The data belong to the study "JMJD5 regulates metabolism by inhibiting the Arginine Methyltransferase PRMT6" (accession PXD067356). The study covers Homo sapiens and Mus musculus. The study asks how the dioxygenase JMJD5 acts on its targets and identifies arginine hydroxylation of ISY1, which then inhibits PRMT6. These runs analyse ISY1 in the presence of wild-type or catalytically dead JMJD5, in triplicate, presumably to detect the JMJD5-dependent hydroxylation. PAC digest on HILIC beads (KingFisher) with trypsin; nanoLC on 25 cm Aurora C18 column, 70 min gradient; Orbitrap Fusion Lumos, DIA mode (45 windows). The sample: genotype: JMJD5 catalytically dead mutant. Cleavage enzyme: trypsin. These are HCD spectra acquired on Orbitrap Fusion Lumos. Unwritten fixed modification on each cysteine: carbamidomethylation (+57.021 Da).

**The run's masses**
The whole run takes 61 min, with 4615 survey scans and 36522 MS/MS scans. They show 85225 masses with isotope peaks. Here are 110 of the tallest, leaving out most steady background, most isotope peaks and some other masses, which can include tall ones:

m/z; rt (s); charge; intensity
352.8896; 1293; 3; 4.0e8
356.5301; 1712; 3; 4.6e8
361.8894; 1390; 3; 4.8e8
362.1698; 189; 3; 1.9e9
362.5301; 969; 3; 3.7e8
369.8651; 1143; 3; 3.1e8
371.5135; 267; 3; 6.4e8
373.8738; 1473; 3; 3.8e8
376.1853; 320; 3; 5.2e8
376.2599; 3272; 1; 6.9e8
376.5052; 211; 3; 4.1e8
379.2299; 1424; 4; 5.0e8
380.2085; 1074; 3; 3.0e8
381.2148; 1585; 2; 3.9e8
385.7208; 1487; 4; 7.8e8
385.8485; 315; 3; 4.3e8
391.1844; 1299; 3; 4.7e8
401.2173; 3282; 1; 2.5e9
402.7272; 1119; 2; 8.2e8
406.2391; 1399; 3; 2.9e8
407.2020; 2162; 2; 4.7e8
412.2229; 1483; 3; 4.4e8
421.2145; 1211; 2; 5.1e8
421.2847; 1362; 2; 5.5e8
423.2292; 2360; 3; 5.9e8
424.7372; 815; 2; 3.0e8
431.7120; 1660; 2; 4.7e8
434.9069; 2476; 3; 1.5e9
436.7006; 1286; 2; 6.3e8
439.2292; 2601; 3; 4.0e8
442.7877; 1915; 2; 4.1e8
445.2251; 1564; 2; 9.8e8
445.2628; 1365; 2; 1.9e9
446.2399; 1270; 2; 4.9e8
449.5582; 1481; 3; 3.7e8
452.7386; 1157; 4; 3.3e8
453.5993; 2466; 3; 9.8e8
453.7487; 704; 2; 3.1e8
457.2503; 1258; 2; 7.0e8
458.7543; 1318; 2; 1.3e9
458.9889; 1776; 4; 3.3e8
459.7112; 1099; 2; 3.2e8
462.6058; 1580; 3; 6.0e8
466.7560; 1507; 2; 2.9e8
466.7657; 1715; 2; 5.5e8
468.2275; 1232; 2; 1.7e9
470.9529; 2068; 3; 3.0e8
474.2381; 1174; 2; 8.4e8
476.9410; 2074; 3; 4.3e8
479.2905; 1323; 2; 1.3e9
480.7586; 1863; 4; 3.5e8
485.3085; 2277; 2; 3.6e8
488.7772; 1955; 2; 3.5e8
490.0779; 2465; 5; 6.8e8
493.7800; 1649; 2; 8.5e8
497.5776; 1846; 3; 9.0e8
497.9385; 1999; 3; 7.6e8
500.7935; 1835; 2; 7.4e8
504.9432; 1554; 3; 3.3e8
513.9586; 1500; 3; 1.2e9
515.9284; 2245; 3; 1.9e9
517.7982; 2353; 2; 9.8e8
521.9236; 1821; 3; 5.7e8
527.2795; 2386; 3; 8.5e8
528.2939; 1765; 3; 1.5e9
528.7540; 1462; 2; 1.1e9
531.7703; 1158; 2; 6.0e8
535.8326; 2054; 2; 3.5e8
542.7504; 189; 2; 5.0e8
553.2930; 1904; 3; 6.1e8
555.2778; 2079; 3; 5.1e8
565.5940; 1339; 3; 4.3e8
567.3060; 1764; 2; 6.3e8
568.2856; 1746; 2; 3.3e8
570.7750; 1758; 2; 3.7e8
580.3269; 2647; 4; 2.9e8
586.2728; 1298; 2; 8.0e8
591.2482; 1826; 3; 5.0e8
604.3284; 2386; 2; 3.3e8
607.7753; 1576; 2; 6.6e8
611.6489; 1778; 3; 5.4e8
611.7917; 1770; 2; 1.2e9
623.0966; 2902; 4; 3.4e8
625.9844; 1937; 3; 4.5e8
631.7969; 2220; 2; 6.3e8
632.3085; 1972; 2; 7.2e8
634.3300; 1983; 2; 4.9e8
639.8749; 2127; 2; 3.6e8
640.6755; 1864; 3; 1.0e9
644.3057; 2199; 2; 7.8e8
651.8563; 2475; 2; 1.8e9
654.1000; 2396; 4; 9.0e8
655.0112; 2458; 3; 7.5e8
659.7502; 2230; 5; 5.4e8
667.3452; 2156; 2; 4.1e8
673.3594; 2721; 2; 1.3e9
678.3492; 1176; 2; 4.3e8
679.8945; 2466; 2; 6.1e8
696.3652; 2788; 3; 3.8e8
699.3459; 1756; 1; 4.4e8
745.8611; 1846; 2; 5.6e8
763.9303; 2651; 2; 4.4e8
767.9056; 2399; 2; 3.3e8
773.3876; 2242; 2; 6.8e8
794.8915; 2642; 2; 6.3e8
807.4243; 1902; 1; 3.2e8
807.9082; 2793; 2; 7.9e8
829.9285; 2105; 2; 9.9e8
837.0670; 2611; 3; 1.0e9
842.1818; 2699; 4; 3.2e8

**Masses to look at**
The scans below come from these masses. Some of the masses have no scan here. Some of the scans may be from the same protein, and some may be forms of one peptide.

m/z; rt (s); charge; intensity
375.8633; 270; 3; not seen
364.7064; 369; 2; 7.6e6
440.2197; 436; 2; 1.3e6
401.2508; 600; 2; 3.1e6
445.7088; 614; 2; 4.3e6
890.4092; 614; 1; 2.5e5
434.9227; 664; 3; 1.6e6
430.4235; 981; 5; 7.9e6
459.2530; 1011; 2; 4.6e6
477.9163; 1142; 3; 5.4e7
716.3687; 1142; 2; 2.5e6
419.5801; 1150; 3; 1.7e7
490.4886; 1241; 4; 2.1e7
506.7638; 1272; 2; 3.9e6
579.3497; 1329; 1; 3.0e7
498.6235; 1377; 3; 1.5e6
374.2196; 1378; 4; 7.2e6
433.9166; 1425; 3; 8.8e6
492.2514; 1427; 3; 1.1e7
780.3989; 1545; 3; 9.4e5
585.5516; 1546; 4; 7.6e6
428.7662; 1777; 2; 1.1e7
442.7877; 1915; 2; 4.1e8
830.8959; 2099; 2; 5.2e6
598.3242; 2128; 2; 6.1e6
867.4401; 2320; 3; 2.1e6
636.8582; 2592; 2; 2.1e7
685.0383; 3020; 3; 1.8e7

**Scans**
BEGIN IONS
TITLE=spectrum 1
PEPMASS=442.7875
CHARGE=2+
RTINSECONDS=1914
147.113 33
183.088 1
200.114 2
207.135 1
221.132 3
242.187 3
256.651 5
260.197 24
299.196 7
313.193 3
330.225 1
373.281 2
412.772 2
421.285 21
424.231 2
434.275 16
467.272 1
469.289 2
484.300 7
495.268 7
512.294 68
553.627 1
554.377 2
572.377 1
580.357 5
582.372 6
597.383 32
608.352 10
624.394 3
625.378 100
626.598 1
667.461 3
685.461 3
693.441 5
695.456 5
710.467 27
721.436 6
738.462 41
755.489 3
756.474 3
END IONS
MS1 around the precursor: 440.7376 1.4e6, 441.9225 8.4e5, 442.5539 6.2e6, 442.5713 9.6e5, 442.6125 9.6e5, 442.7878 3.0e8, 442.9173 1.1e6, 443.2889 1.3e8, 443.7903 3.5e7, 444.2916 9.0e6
Potential peptides:
  (+43.01)-RLQAIIK, favoured
  (+43.01)-RIQALLK, outside chance
Fragment annotation, taking the likeliest candidate:
y1 147.113
b1 200.114
y2-H2O 242.187
b4 2+ 256.651
y2 260.197
y3 373.281
b3-NH3 424.231
parent-NH3 2+ 434.275
a4 484.300
b4-NH3 495.268
b4 512.294
y5 572.377
a5 597.383
b5-NH3 608.352
b5 625.378
y6 685.461
a6 710.467
b6-NH3 721.436
b6 738.462

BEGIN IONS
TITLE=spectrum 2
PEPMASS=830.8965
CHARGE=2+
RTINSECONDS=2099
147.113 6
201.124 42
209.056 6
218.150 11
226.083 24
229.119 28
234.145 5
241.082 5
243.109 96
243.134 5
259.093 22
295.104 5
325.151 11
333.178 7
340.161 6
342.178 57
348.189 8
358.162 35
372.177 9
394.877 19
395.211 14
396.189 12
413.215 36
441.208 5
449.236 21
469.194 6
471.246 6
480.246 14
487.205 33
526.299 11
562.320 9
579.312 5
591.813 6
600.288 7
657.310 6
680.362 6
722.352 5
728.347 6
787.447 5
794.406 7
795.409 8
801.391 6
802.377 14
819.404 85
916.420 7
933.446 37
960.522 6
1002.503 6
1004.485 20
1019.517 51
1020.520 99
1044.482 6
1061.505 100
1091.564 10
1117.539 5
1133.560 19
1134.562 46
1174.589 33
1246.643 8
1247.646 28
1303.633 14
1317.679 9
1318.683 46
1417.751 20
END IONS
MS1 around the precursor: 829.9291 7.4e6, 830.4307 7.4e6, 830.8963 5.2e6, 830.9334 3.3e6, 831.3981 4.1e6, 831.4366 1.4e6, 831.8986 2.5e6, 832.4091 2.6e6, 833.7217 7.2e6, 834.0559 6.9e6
Potential peptides:
  DLEELGANPCLTNSK, secure
Fragment annotation:
y1 147.113
a2 201.124
b2 229.119
y2 234.145
int EE-H2O 241.082
int LE 243.134
int EE 259.093
int GANP 340.161
y3 348.189
b3 358.162
int LEE 372.177
y4 449.236
b4-H2O 469.194
b4 487.205
y5 562.320
b5 600.288
b6 657.310
y6 722.352
b7 728.347
y7-H2O 801.391
y7-NH3 802.377
y7 819.404
y8-NH3 916.420
y8 933.446
y9 1004.485
y10-NH3 1044.482
y10 1061.505
y11 1174.589
y12 1303.633
Likely co-fragmented peptide: NQVALNPQNTVFDAK (2+, m/z 829.93): y2 218.150, b2 243.109, y3 333.178, b3 342.178, b4 413.215, y4 480.246, b5 526.299, y5 579.312, y6 680.362, y7 794.406, y9 1019.517, y10 1133.560, y11 1246.643, y12 1317.679

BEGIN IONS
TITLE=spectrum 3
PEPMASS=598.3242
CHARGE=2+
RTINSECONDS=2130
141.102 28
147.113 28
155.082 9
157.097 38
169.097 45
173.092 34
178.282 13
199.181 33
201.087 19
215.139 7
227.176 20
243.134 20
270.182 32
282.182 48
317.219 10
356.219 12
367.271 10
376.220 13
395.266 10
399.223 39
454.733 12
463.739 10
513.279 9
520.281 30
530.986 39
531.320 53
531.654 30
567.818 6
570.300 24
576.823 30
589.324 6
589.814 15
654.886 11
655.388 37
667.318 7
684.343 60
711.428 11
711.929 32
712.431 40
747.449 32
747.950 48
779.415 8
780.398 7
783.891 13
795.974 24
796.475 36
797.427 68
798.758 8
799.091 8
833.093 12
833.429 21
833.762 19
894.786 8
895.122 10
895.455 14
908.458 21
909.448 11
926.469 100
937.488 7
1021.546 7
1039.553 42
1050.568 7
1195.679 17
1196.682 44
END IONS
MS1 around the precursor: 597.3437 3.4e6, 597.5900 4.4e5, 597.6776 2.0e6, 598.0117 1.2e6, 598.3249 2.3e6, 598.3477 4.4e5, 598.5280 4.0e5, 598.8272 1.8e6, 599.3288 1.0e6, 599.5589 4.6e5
Potential peptides:
  (+43.01)-LLELNGHTQK, probable
Fragment annotation:
y1 147.113
b1 157.097
b2 270.182
int LEL 356.219
y3 376.220
b3 399.223
y8-H2O 2+ 454.733
y8 2+ 463.739
y4 513.279
y9 2+ 520.281
y5 570.300
parent-H2O 2+ 589.324
parent-NH3 2+ 589.814
y6-NH3 667.318
y6 684.343
y7-H2O 779.415
y7-NH3 780.398
y7 797.427
y8-H2O 908.458
y8-NH3 909.448
y8 926.469
y9-H2O 1021.546
y9 1039.553

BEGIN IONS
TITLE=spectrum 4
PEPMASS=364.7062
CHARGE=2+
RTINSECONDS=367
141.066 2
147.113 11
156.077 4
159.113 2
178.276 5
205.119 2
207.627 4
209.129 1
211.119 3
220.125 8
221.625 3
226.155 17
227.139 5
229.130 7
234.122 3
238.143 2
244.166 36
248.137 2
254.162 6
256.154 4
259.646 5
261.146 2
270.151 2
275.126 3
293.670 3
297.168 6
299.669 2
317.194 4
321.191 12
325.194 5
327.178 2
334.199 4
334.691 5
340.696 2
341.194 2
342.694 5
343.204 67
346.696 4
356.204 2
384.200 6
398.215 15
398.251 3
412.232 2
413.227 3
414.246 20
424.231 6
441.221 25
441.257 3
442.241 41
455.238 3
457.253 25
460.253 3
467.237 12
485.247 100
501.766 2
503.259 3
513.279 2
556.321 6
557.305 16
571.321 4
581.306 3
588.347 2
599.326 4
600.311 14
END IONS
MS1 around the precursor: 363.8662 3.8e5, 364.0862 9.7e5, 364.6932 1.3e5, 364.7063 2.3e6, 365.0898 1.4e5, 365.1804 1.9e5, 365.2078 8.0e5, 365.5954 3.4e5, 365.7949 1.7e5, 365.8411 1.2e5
Potential peptides:
  GRSPSPK, uncertain
  RPGSSPK, outside chance
Fragment annotation, taking the likeliest candidate:
y1 147.113
y2-H2O 226.155
y2-NH3 227.139
b5-H2O 2+ 234.122
y2 244.166
int RSP 341.194
b4 398.215
a5 457.253
b5-H2O 467.237
b5 485.247

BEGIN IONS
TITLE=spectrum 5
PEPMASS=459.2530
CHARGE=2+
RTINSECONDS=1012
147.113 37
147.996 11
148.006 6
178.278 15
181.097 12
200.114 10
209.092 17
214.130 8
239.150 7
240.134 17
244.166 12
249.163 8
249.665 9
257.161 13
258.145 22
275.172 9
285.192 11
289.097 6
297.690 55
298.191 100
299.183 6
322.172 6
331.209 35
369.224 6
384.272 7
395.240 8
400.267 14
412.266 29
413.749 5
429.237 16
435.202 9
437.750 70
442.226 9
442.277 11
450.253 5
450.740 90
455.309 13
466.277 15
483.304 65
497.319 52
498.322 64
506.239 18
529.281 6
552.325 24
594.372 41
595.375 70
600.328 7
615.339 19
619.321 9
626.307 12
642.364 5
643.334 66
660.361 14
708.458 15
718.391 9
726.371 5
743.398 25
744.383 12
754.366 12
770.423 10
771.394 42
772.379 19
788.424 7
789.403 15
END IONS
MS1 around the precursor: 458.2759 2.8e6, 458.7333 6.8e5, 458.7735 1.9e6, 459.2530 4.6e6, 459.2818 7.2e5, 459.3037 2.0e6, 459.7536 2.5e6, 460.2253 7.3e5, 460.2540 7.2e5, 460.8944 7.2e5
Potential peptides:
  (+43.01)-RVIACQK, probable
Fragment annotation:
y1 147.113
b1 200.114
y2-H2O 257.161
y2-NH3 258.145
y2 275.172
b2 299.183
b5 2+ 322.172
a3 384.272
b3-NH3 395.240
b3 412.266
y3 435.202
parent-NH3 2+ 450.740
a4 455.309
b4-NH3 466.277
b4 483.304
y4 506.239
a5 615.339
y5 619.321
b5-NH3 626.307
b5 643.334
y6 718.391
a6 743.398
b6-NH3 754.366
b6 771.394

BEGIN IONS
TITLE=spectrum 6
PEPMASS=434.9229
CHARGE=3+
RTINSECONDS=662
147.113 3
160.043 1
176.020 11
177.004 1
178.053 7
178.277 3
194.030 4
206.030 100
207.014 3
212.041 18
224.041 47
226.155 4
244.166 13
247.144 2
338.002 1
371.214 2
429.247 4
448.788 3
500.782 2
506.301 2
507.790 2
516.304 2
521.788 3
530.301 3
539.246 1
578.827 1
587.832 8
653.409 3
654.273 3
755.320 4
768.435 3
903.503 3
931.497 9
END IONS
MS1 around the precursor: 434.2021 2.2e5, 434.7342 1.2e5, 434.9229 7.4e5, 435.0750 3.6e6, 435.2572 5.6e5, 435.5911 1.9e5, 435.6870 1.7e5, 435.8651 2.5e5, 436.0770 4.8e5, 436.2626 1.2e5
Potential peptides:
  KYDGRTKPIPK, probable
Fragment annotation:
y1 147.113
y2-H2O 226.155
y2 244.166
parent-NH3 3+ 429.247
y8 2+ 448.788
y9 2+ 506.301
b9-NH3 2+ 521.788
b9 2+ 530.301
b10 2+ 578.827
y10 2+ 587.832

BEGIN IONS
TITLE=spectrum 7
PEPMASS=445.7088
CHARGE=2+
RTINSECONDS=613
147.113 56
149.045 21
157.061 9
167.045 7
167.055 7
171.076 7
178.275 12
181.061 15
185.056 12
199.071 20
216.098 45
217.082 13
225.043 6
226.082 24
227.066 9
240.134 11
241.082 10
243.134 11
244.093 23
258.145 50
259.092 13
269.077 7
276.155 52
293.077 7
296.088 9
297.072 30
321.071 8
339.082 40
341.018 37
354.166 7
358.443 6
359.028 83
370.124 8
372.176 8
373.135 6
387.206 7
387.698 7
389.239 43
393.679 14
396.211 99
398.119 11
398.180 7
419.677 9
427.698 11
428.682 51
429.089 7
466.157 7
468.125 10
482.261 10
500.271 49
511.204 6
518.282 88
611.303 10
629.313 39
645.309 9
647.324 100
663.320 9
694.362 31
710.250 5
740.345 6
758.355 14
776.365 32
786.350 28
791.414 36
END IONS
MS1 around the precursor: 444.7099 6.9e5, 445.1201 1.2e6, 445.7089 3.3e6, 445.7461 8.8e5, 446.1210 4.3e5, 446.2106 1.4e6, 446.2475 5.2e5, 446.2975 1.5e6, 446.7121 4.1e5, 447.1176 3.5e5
Potential peptides:
  NEEELEK, secure
Fragment annotation:
y1 147.113
a2 216.098
b2-H2O 226.082
b2-NH3 227.066
int EE-H2O 241.082
int EL 243.134
b2 244.093
y2-H2O 258.145
int EE 259.092
y2 276.155
int EEL-H2O 354.166
int EEL 372.176
b3 373.135
y3 389.239
y4-H2O 500.271
y4 518.282
y5-H2O 629.313
y5 647.324
y6-H2O 758.355
y6 776.365

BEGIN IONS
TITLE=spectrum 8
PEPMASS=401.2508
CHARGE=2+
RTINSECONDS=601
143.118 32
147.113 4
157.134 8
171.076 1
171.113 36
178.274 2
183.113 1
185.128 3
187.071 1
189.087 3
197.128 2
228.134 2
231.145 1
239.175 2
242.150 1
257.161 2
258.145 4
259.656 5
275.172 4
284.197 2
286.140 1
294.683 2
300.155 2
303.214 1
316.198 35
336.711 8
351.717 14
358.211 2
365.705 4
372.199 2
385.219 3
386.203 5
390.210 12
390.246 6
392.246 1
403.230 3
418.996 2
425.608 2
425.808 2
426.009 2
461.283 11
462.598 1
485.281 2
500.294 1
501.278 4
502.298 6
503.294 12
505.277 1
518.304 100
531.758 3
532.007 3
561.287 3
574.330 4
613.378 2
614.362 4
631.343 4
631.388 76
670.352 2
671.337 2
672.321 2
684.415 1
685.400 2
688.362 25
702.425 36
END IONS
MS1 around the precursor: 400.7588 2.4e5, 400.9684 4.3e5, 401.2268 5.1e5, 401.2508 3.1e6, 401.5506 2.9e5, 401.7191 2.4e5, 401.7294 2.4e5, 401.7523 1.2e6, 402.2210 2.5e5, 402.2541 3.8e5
Potential peptides:
  VALGASRK, uncertain
  VAIGASRK, uncertain
Fragment annotation, taking the likeliest candidate:
a2 143.118
y1 147.113
int AL-CO 157.134
b2 171.113
int AL 185.128
y4 2+ 231.145
int ALG 242.150
y5 2+ 259.656
b3 284.197
y2 303.214
y6 2+ 316.198
y7 2+ 351.717
int GASR 372.199
y3 390.246
parent-H2O 2+ 392.246
y4 461.283
y5-H2O 500.294
y5-NH3 501.278
y5 518.304
y6-H2O 613.378
y6-NH3 614.362
y6 631.388
y7-H2O 684.415
y7-NH3 685.400
y7 702.425

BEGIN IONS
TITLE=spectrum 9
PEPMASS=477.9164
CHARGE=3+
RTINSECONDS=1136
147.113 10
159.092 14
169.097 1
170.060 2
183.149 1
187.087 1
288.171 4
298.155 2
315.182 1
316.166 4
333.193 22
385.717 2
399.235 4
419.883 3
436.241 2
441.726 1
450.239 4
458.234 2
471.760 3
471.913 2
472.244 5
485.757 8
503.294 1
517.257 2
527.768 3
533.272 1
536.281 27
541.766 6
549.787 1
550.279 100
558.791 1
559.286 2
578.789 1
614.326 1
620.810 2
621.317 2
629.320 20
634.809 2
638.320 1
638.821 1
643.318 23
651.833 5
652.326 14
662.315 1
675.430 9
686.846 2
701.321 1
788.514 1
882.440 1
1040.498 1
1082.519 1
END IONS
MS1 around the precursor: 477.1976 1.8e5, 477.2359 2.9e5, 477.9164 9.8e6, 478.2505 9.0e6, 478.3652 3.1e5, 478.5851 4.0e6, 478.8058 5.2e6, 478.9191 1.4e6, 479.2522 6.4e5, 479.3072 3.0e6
Potential peptides:
  RLESQREAEWK, secure
Fragment annotation:
y1 147.113
imm. W 159.092
y2-H2O 315.182
y2-NH3 316.166
y2 333.193
b6 2+ 385.717
b3 399.235
b7-NH3 2+ 441.726
b7 2+ 450.239
parent-H2O 3+ 471.913
parent-NH3 3+ 472.244
b8 2+ 485.757
y8 2+ 517.257
y4 533.272
b9-NH3 2+ 541.766
b9 2+ 550.279
b5 614.326
y10-H2O 2+ 629.320
b10-NH3 2+ 634.809
y10 2+ 638.320
y10 2+ isotope 638.821
b10 2+ 643.318
y5 662.315
b7-NH3 882.440
b9-NH3 1082.519

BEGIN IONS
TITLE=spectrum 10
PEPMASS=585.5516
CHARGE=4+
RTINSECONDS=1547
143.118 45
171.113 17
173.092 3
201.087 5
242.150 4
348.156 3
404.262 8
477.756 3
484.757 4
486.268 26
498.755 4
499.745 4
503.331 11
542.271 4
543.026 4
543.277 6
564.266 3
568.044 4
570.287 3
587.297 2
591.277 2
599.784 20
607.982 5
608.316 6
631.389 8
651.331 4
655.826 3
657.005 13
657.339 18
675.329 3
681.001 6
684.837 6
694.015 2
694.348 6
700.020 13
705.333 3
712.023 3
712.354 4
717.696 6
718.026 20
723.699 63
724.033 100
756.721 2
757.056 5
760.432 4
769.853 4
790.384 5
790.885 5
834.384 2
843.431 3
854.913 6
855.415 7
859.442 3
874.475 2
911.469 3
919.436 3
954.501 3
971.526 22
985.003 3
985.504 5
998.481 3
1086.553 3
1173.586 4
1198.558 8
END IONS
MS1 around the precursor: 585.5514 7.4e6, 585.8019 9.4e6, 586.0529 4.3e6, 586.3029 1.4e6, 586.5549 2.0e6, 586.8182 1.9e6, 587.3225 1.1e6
Potential peptides:
  AVAEFLNRQHSDPNEQVTRK, secure
Fragment annotation:
a2 143.118
b2 171.113
int AE-CO 173.092
int AE 201.087
b3 242.150
int AEF 348.156
y3 404.262
y8-NH3 2+ 477.756
y8 2+ 486.268
y4 503.331
y18 4+ 543.026
y18 4+ isotope 543.277
y14 3+ 570.287
y10 2+ 587.297
y15 3+ 607.982
y15 3+ isotope 608.316
y5 631.389
y11 2+ 655.826
y16 3+ 657.005
y16 3+ isotope 657.339
b12 2+ 684.837
y17 3+ 700.020
y18 3+ 723.699
y18 3+ isotope 724.033
y19 3+ 756.721
y19 3+ isotope 757.056
y6 760.432
b14 2+ 790.384
b14 2+ isotope 790.885
b15 2+ 854.913
b15 2+ isotope 855.415
y7 874.475
y15 2+ 911.469
y8-NH3 954.501
y8 971.526
y16 2+ 985.003
y16 2+ isotope 985.504
y9 1086.553
y10 1173.586

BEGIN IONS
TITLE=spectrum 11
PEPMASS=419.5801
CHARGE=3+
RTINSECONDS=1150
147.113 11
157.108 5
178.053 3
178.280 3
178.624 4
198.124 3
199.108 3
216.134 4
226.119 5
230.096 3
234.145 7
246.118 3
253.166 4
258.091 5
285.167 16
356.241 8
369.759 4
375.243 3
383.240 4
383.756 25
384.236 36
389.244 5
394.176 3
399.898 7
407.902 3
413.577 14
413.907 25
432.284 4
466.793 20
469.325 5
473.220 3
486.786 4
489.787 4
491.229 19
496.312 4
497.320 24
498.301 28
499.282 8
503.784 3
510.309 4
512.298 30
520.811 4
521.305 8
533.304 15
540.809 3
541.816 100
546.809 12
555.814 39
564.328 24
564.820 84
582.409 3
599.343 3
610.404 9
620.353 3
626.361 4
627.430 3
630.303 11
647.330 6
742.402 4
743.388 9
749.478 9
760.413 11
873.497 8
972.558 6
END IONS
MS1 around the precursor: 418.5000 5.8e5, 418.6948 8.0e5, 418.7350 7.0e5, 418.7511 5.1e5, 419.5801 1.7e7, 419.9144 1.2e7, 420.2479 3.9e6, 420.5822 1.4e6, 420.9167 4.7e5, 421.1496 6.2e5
Potential peptides:
  RQVLIRPCSK, secure
Fragment annotation:
y1 147.113
y2-H2O 216.134
int PC-CO 230.096
y2 234.145
y4 2+ 246.118
int PC 258.091
b2 285.167
a3 356.241
b6-NH3 2+ 375.243
b6 2+ 383.756
b3 384.236
y3 394.176
parent-H2O 3+ 413.577
parent-NH3 3+ 413.907
b7 2+ 432.284
a4 469.325
y4-H2O 473.220
y8 2+ 486.786
y4 491.229
b4 497.320
b8-NH3 2+ 503.784
b8 2+ 512.298
y9-H2O 2+ 541.816
b9-H2O 2+ 546.809
b9 2+ 555.814
a5 582.409
b5 610.404
y5-NH3 630.303
y5 647.330
y6-H2O 742.402
y6-NH3 743.388
b6-NH3 749.478
y6 760.413
y7 873.497
y8 972.558

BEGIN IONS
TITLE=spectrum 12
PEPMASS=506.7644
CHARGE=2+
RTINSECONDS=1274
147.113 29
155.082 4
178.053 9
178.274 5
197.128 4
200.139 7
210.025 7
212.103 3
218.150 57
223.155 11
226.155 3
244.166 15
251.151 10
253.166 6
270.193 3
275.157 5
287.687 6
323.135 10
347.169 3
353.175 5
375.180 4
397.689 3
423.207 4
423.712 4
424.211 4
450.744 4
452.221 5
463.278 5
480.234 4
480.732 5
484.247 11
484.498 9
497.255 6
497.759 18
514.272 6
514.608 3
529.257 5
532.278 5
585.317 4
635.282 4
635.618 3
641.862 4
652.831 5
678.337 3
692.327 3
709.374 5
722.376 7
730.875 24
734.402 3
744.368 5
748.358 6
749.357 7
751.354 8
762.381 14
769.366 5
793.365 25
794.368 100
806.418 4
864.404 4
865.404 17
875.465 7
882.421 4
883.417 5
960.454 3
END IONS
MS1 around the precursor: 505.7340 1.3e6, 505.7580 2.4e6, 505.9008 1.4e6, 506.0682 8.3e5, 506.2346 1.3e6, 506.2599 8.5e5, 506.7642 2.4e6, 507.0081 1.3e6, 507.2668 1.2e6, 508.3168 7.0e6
Potential peptides:
  HLCISGTPK, secure
Fragment annotation:
y1 147.113
a2 223.155
y2-H2O 226.155
y2 244.166
b2 251.151
parent-H2O 2+ 497.759
y7-H2O 744.368
b7-H2O 751.354
y7 762.381
b7 769.366
y8 875.465

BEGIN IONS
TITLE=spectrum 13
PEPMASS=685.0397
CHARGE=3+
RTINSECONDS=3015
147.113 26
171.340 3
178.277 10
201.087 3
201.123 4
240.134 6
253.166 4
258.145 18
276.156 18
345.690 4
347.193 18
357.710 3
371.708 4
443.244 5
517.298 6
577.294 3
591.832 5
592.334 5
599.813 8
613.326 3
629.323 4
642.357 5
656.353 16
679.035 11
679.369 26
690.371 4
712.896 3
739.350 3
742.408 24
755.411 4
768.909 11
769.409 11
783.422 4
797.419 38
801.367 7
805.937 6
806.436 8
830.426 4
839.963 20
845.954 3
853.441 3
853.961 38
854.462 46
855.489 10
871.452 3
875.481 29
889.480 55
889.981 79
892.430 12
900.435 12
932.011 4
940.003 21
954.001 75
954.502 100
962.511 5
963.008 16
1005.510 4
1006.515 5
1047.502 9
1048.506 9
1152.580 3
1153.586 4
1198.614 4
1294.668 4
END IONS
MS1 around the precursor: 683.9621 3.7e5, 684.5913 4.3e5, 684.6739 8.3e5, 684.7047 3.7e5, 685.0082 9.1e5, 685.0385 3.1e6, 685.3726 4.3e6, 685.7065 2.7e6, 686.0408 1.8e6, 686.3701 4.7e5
Potential peptides:
  (+42.01)-MLRWLIGGGREPQGLAEK, secure
Fragment annotation:
y1 147.113
int AE 201.087
y2-H2O 258.145
y2 276.156
y3 347.193
b5 2+ 371.708
b3 443.244
y5 517.298
b10 2+ 591.832
b10 2+ isotope 592.334
y12 2+ 599.813
b4 629.323
b11 2+ 656.353
parent-H2O 3+ 679.035
parent-NH3 3+ 679.369
y14 2+ 712.896
b5 742.408
b13 2+ 768.909
b13 2+ isotope 769.409
b14 2+ 797.419
y15 2+ 805.937
y15 2+ isotope 806.436
y8-H2O 853.441
b15 2+ 853.961
b15 2+ isotope 854.462
b6 855.489
y8 871.452
y16-NH3 2+ 875.481
b16 2+ 889.480
b16 2+ isotope 889.981
y17-NH3 2+ 932.011
b17 2+ 954.001
b17 2+ isotope 954.502
y12 1198.614
b11-NH3 1294.668

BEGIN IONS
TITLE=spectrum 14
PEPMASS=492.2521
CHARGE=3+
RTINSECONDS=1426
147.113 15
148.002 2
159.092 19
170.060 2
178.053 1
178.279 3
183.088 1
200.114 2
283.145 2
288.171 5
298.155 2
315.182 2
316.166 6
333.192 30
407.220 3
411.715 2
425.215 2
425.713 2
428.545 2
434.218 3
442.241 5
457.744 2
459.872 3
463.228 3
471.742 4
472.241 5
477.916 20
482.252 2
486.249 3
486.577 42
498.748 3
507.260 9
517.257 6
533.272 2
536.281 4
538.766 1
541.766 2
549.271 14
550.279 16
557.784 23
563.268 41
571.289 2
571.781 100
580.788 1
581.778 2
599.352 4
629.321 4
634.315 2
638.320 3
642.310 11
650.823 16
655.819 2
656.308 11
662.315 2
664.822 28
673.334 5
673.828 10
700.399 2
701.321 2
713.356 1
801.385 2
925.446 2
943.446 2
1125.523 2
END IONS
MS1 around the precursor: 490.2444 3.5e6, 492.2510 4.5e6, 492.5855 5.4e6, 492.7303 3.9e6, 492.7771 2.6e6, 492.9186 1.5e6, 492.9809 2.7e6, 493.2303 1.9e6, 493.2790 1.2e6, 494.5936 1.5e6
Compared with scan 9, this peptide measures about 43.01 Da heavier. Shared peaks include scan 9's y1, y2, y4, y5, y8 2+ and y10 2+. Shifted by that mass, divided by the ion's charge: scan 9's b3 to 442.241, b6 2+ to 407.220, b7 2+ to 471.742, b8 2+ to 507.260, b9 2+ to 571.781.
Potential peptides:
  (+43.01)-RLESQREAEWK, probable
Fragment annotation:
y1 147.113
imm. W 159.092
b1 200.114
y2-H2O 315.182
y2-NH3 316.166
y2 333.192
b6 2+ 407.220
b3-NH3 425.215
b3 442.241
b7-NH3 2+ 463.228
b7 2+ 471.742
parent-H2O 3+ 486.249
parent-NH3 3+ 486.577
b8-NH3 2+ 498.748
b8 2+ 507.260
y8 2+ 517.257
y4 533.272
b9-NH3 2+ 563.268
b9 2+ 571.781
y9 2+ 581.778
y10-H2O 2+ 629.321
y10 2+ 638.320
b10-H2O 2+ 655.819
b10-NH3 2+ 656.308
y5 662.315
b10 2+ 664.822
y6-NH3 801.385
b7-NH3 925.446
b9-NH3 1125.523

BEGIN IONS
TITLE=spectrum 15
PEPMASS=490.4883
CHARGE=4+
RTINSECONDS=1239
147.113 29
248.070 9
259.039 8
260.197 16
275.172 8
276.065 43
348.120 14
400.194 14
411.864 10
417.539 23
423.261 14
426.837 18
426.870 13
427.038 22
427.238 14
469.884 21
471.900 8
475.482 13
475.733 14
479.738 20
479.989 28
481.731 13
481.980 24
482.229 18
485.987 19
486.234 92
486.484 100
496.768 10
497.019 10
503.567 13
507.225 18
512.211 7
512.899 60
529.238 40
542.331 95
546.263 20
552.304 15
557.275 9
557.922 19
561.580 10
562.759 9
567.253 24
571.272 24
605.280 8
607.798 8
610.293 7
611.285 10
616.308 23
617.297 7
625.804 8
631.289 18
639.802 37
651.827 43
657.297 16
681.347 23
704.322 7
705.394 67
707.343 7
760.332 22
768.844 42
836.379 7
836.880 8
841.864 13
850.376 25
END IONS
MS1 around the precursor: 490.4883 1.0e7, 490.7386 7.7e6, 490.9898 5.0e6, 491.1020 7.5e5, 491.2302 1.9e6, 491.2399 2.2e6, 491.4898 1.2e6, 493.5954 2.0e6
Potential peptides:
  (+43.01)-AREEQAQREHEEYLK, favoured
Fragment annotation:
y1 147.113
y2 260.197
b3 400.194
y3 423.261
b10 3+ 426.870
b11 3+ 469.884
parent-H2O 4+ 485.987
parent-NH3 4+ 486.234
parent-NH3 4+ isotope 486.484
b4-NH3 512.211
b12 3+ 512.899
b4 529.238
y4 552.304
b9-NH3 2+ 562.759
b13 3+ 567.253
b9 2+ 571.272
y9-NH3 2+ 607.798
y9 2+ 616.308
b10-NH3 2+ 631.289
b10 2+ 639.802
y10 2+ 651.827
b5 657.297
y5 681.347
b11 2+ 704.322
y11-NH3 2+ 707.343
b12-NH3 2+ 760.332
b12 2+ 768.844
y13-NH3 2+ 836.379
y13-NH3 2+ isotope 836.880
b13-NH3 2+ 841.864
b13 2+ 850.376

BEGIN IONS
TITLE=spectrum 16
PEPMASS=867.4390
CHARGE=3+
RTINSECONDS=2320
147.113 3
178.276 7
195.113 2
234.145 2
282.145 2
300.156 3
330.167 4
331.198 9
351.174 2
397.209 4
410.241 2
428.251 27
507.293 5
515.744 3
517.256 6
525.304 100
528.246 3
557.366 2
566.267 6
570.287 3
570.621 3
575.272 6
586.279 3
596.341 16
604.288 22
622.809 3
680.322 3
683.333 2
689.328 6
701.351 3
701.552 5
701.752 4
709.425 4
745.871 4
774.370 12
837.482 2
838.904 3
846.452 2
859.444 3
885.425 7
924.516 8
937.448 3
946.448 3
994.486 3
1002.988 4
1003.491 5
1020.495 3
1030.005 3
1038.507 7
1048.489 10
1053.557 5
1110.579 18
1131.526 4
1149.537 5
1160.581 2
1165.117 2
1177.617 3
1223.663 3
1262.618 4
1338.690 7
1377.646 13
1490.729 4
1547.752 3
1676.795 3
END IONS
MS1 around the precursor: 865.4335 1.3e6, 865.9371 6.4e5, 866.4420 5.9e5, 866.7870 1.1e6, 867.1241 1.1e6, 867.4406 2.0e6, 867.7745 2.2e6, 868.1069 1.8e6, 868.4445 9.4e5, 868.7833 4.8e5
Potential peptides:
  SMRAASPPSYTLDLGESQLAPPPSK, secure
Fragment annotation:
y1 147.113
int PP 195.113
y2 234.145
int SPP 282.145
int LGE 300.156
int TLD 330.167
y3 331.198
b7 2+ 351.174
y4-H2O 410.241
y4 428.251
y5-H2O 507.293
b10-H2O 2+ 515.744
b5 517.256
y5 525.304
b11-H2O 2+ 566.267
b11 2+ 575.272
b6-H2O 586.279
y6 596.341
b6 604.288
b12-H2O 2+ 622.809
b13-H2O 2+ 680.322
b7-H2O 683.333
b13 2+ 689.328
y7 709.425
b14 2+ 745.871
y8 837.482
b16 2+ 838.904
b9 885.425
y9 924.516
b18-H2O 2+ 937.448
b18 2+ 946.448
b19 2+ 1002.988
b19 2+ isotope 1003.491
a10 1020.495
b20 2+ 1038.507
b10 1048.489
y10 1053.557
y11 1110.579
b11-H2O 1131.526
b11 1149.537
y12 1223.663
b12 1262.618
y13 1338.690
b13 1377.646
b14 1490.729
b15 1547.752
b16 1676.795

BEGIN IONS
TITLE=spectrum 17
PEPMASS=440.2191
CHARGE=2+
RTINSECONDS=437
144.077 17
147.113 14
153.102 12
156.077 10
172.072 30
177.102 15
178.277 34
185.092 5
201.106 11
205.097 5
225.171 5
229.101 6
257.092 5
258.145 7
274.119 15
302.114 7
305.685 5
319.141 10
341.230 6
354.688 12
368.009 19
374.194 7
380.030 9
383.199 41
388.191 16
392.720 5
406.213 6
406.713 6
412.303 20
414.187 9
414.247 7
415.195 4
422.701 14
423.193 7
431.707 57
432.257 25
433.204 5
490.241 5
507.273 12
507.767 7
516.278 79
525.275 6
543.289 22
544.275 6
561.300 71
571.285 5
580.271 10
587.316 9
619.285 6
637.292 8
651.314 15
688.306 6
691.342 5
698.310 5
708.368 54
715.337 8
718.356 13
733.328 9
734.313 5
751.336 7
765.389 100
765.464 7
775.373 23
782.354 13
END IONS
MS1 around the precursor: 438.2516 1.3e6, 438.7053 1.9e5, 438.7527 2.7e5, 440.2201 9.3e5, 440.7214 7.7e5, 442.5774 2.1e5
Potential peptides:
  NGFEREK, secure
Fragment annotation:
a2 144.077
y1 147.113
b2 172.072
int GF-CO 177.102
int GF 205.097
y2-H2O 258.145
b3-NH3 302.114
b3 319.141
y5 2+ 354.688
y6-H2O 2+ 374.194
y6 2+ 383.199
y3-H2O 414.247
int ERE 415.195
parent-NH3 2+ 431.707
y3 432.257
int GFER 490.241
y4-H2O 543.289
y4-NH3 544.275
y4 561.300
y5-NH3 691.342
y5 708.368
b6 733.328
y6 765.389

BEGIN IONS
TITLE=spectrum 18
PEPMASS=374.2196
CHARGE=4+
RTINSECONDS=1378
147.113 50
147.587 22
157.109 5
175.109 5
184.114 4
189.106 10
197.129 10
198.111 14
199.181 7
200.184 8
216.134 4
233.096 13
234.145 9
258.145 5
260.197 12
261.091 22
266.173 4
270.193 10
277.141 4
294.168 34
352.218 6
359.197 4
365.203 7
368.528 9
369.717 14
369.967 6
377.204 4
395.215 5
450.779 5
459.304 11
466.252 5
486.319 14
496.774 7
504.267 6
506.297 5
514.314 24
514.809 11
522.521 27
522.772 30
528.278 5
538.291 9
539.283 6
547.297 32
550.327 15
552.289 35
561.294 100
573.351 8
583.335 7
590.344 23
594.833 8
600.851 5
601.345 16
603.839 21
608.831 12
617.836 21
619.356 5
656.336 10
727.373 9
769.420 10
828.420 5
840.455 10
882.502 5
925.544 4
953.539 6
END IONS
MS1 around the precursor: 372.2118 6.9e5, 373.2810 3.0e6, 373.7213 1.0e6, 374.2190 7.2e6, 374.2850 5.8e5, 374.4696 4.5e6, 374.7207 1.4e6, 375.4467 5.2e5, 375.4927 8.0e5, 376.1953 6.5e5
Potential peptides:
  RHTAQLREELLK, secure
Fragment annotation:
y1 147.113
b2 2+ 147.587
b3-H2O 2+ 189.106
b3 2+ 198.111
y2 260.197
a2 266.173
int LR 270.193
b2-NH3 277.141
b2 294.168
parent-H2O 4+ 369.717
parent-H2O 4+ isotope 369.967
b3-H2O 377.204
b3 395.215
y7 2+ 450.779
b4 466.252
b8 2+ 496.774
y8-NH3 2+ 506.297
y8 2+ 514.809
int LREE 528.278
y9 2+ 550.327
b9-H2O 2+ 552.289
b9 2+ 561.294
y10 2+ 600.851
b10-H2O 2+ 608.831
b10 2+ 617.836

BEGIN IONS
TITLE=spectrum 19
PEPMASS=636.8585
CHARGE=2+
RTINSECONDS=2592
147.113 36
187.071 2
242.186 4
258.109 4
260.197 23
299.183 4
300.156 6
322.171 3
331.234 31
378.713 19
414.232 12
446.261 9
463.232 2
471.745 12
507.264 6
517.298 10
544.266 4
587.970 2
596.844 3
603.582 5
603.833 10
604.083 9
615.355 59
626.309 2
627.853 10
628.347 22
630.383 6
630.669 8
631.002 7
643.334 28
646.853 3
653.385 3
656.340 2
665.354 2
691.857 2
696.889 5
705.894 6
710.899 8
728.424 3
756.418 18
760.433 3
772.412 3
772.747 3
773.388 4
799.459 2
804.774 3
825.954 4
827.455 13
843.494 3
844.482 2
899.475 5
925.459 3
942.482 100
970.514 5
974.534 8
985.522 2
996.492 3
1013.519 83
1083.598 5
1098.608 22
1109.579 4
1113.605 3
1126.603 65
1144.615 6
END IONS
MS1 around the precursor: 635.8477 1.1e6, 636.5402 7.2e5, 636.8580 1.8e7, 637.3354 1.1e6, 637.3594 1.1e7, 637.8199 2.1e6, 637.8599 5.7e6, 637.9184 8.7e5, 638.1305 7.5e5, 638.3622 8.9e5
Potential peptides:
  (+43.01)-VRMNVLADALK, favoured
Fragment annotation:
y1 147.113
int AD 187.071
y2-H2O 242.186
int ADA 258.109
y2 260.197
b2 299.183
int LAD 300.156
b5 2+ 322.171
y3 331.234
b6 2+ 378.713
b7 2+ 414.232
y4 446.261
b8-NH3 2+ 463.232
b8 2+ 471.745
b9 2+ 507.264
y5 517.298
b4 544.266
b5-NH3 626.309
parent-H2O 2+ 627.853
parent-NH3 2+ 628.347
y6 630.383
b5 643.334
a6 728.424
b6 756.418
a7 799.459
b7 827.455
y8 843.494
b8-NH3 925.459
b8 942.482
y9 974.534
a9 985.522
b9-NH3 996.492
b9 1013.519
a10 1098.608
b10-NH3 1109.579
y10-NH3 1113.605
b10 1126.603

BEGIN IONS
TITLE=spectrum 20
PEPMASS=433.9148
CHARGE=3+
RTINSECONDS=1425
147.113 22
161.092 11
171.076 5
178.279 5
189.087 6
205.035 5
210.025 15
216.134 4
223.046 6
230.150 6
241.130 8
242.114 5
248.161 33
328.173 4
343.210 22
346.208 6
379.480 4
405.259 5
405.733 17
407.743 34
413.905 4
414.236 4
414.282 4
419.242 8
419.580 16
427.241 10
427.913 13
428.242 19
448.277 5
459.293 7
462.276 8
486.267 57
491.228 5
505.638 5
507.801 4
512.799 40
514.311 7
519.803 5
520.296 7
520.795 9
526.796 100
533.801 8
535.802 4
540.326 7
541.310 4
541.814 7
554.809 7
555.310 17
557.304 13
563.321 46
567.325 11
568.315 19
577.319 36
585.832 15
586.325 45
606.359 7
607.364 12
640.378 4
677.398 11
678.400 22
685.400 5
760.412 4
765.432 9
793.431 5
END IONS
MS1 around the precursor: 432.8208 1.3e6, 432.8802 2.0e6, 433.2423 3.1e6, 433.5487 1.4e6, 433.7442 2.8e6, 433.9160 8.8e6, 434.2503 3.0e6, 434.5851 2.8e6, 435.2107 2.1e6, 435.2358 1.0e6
Compared with scan 11, the neutral mass is about 43.00 Da heavier. Shared peaks include that scan's y1, y4 and y6. Shifted by that mass, divided by the ion's charge: scan 11's b2 to 328.173, b3 to 427.241, b4 to 540.326, b6 2+ to 405.259, b8 2+ to 533.801.
Potential peptides:
  (+43.01)-RQVLIRPCSK, uncertain
  TRLDAPRLETK, outside chance
Fragment annotation, taking the likeliest candidate:
y1 147.113
y2-H2O 216.134
b2 328.173
b6 2+ 405.259
b3 427.241
parent-H2O 3+ 427.913
parent-NH3 3+ 428.242
y4 491.228
b8 2+ 533.801
b4 540.326
y9-H2O 2+ 541.814
b9-H2O 2+ 568.315
b9 2+ 577.319
y6 760.412

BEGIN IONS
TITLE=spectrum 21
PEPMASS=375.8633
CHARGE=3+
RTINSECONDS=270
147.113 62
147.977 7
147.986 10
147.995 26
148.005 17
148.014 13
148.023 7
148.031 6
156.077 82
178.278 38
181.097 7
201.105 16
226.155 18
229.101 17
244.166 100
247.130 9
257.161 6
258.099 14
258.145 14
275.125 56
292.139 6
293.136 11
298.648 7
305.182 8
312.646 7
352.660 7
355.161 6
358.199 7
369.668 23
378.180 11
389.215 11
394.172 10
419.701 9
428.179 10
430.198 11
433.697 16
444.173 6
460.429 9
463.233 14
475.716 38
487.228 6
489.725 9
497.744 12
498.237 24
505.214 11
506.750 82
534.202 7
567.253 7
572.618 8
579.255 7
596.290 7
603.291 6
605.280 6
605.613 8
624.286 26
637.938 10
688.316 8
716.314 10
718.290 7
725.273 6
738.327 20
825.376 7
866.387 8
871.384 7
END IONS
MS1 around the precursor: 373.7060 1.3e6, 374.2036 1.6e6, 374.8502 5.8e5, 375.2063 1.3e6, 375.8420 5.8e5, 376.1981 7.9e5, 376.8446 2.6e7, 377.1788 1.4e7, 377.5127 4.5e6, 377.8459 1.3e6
Potential peptides: none found

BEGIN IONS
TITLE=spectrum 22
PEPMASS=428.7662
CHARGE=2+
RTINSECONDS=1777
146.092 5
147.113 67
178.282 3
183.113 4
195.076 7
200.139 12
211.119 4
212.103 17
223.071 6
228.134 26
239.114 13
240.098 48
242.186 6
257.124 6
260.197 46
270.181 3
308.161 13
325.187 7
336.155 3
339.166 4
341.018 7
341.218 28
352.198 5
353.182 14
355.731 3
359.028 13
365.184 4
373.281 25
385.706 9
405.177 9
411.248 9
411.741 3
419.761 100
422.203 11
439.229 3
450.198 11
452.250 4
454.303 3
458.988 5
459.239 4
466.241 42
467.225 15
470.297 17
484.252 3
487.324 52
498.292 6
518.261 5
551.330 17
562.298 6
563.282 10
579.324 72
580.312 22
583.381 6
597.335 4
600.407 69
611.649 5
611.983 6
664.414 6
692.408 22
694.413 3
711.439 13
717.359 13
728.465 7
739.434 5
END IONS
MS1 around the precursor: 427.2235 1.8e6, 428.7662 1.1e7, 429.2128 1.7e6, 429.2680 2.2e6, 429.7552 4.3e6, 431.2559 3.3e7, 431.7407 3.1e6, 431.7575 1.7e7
Potential peptides:
  QQLNLLK, secure
Fragment annotation:
y1 147.113
int LN-CO 200.139
int LN 228.134
b2-H2O 239.114
b2-NH3 240.098
y2-H2O 242.186
b2 257.124
y2 260.197
int LNL 341.218
b3-H2O 352.198
b3-NH3 353.182
y3 373.281
parent-H2O 2+ 419.761
int LNLL 454.303
b4-H2O 466.241
b4-NH3 467.225
y4-NH3 470.297
b4 484.252
y4 487.324
b5-H2O 579.324
b5-NH3 580.312
y5-NH3 583.381
b5 597.335
y5 600.407
b6-H2O 692.408
y6-NH3 711.439
y6 728.465

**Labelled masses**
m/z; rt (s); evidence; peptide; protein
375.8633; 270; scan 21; not assigned; -
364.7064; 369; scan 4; GRSPSPK (only a guess); -
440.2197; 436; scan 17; NGFEREK; BIRC6
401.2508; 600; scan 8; VALGASRK (I or L uncertain); BIRC6
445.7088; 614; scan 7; NEEELEK; STRIP2 (or a close relative)
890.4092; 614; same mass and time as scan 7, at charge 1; NEEELEK; STRIP2 (or a close relative)
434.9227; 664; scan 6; KYDGRTKPIPK; SRP14
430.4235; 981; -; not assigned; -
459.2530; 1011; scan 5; (+43.01)-RVIACQK; WDR41
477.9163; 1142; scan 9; RLESQREAEWK; DDRGK1
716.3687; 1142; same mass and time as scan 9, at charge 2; RLESQREAEWK; DDRGK1
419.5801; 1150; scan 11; RQVLIRPCSK; RPS15A
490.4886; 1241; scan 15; (+43.01)-AREEQAQREHEEYLK (uncertain); DDRGK1, if the peptide is right
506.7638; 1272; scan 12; HLCISGTPK; BIRC6
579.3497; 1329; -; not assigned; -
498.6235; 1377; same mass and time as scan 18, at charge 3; RHTAQLREELLK; BIRC6
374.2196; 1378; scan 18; RHTAQLREELLK; BIRC6
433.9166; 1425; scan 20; (+43.01)-RQVLIRPCSK (uncertain); RPS15A, if the peptide is right
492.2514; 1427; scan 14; (+43.01)-RLESQREAEWK; DDRGK1
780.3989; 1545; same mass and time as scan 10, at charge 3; AVAEFLNRQHSDPNEQVTRK; TFAP2A
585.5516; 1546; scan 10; AVAEFLNRQHSDPNEQVTRK; TFAP2A
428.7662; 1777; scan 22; QQLNLLK; BIRC6
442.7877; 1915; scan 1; (+43.01)-RLQAIIK (I or L uncertain); BIRC6 (or a close relative)
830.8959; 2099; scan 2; DLEELGANPCLTNSK; BIRC6
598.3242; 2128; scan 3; (+43.01)-LLELNGHTQK; WDR41
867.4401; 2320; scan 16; SMRAASPPSYTLDLGESQLAPPPSK; STRIP2
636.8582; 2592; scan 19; (+43.01)-VRMNVLADALK (uncertain); RPS15A, if the peptide is right
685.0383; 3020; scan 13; (+42.01)-MLRWLIGGGREPQGLAEK; WDR41

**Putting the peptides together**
- Scans 1, 2, 8, 12, 17, 18 and 22: 7 peptides of Dual E2 ubiquitin-conjugating enzyme/E3 ubiquitin-protein ligase BIRC6 (BIRC6, Q9NR09). These scans cover residues 534-548, 887-893, 1996-2003, 2065-2073, 2240-2246, 3449-3455 and 4799-4810 of its 4857 residues. 1 of the peptides could also come from a close relative.
- Scans 3, 5 and 13: 3 peptides of WD repeat-containing protein 41 (WDR41, Q9HAD4). These scans cover residues 1-18, 77-86 and 313-319 of its 459 residues.
- Scans 7 and 16: 2 peptides of Striatin-interacting protein 2 (STRIP2, Q9ULQ0). These scans cover residues 313-337 and 481-487 of its 834 residues. 1 of the peptides could also come from a close relative.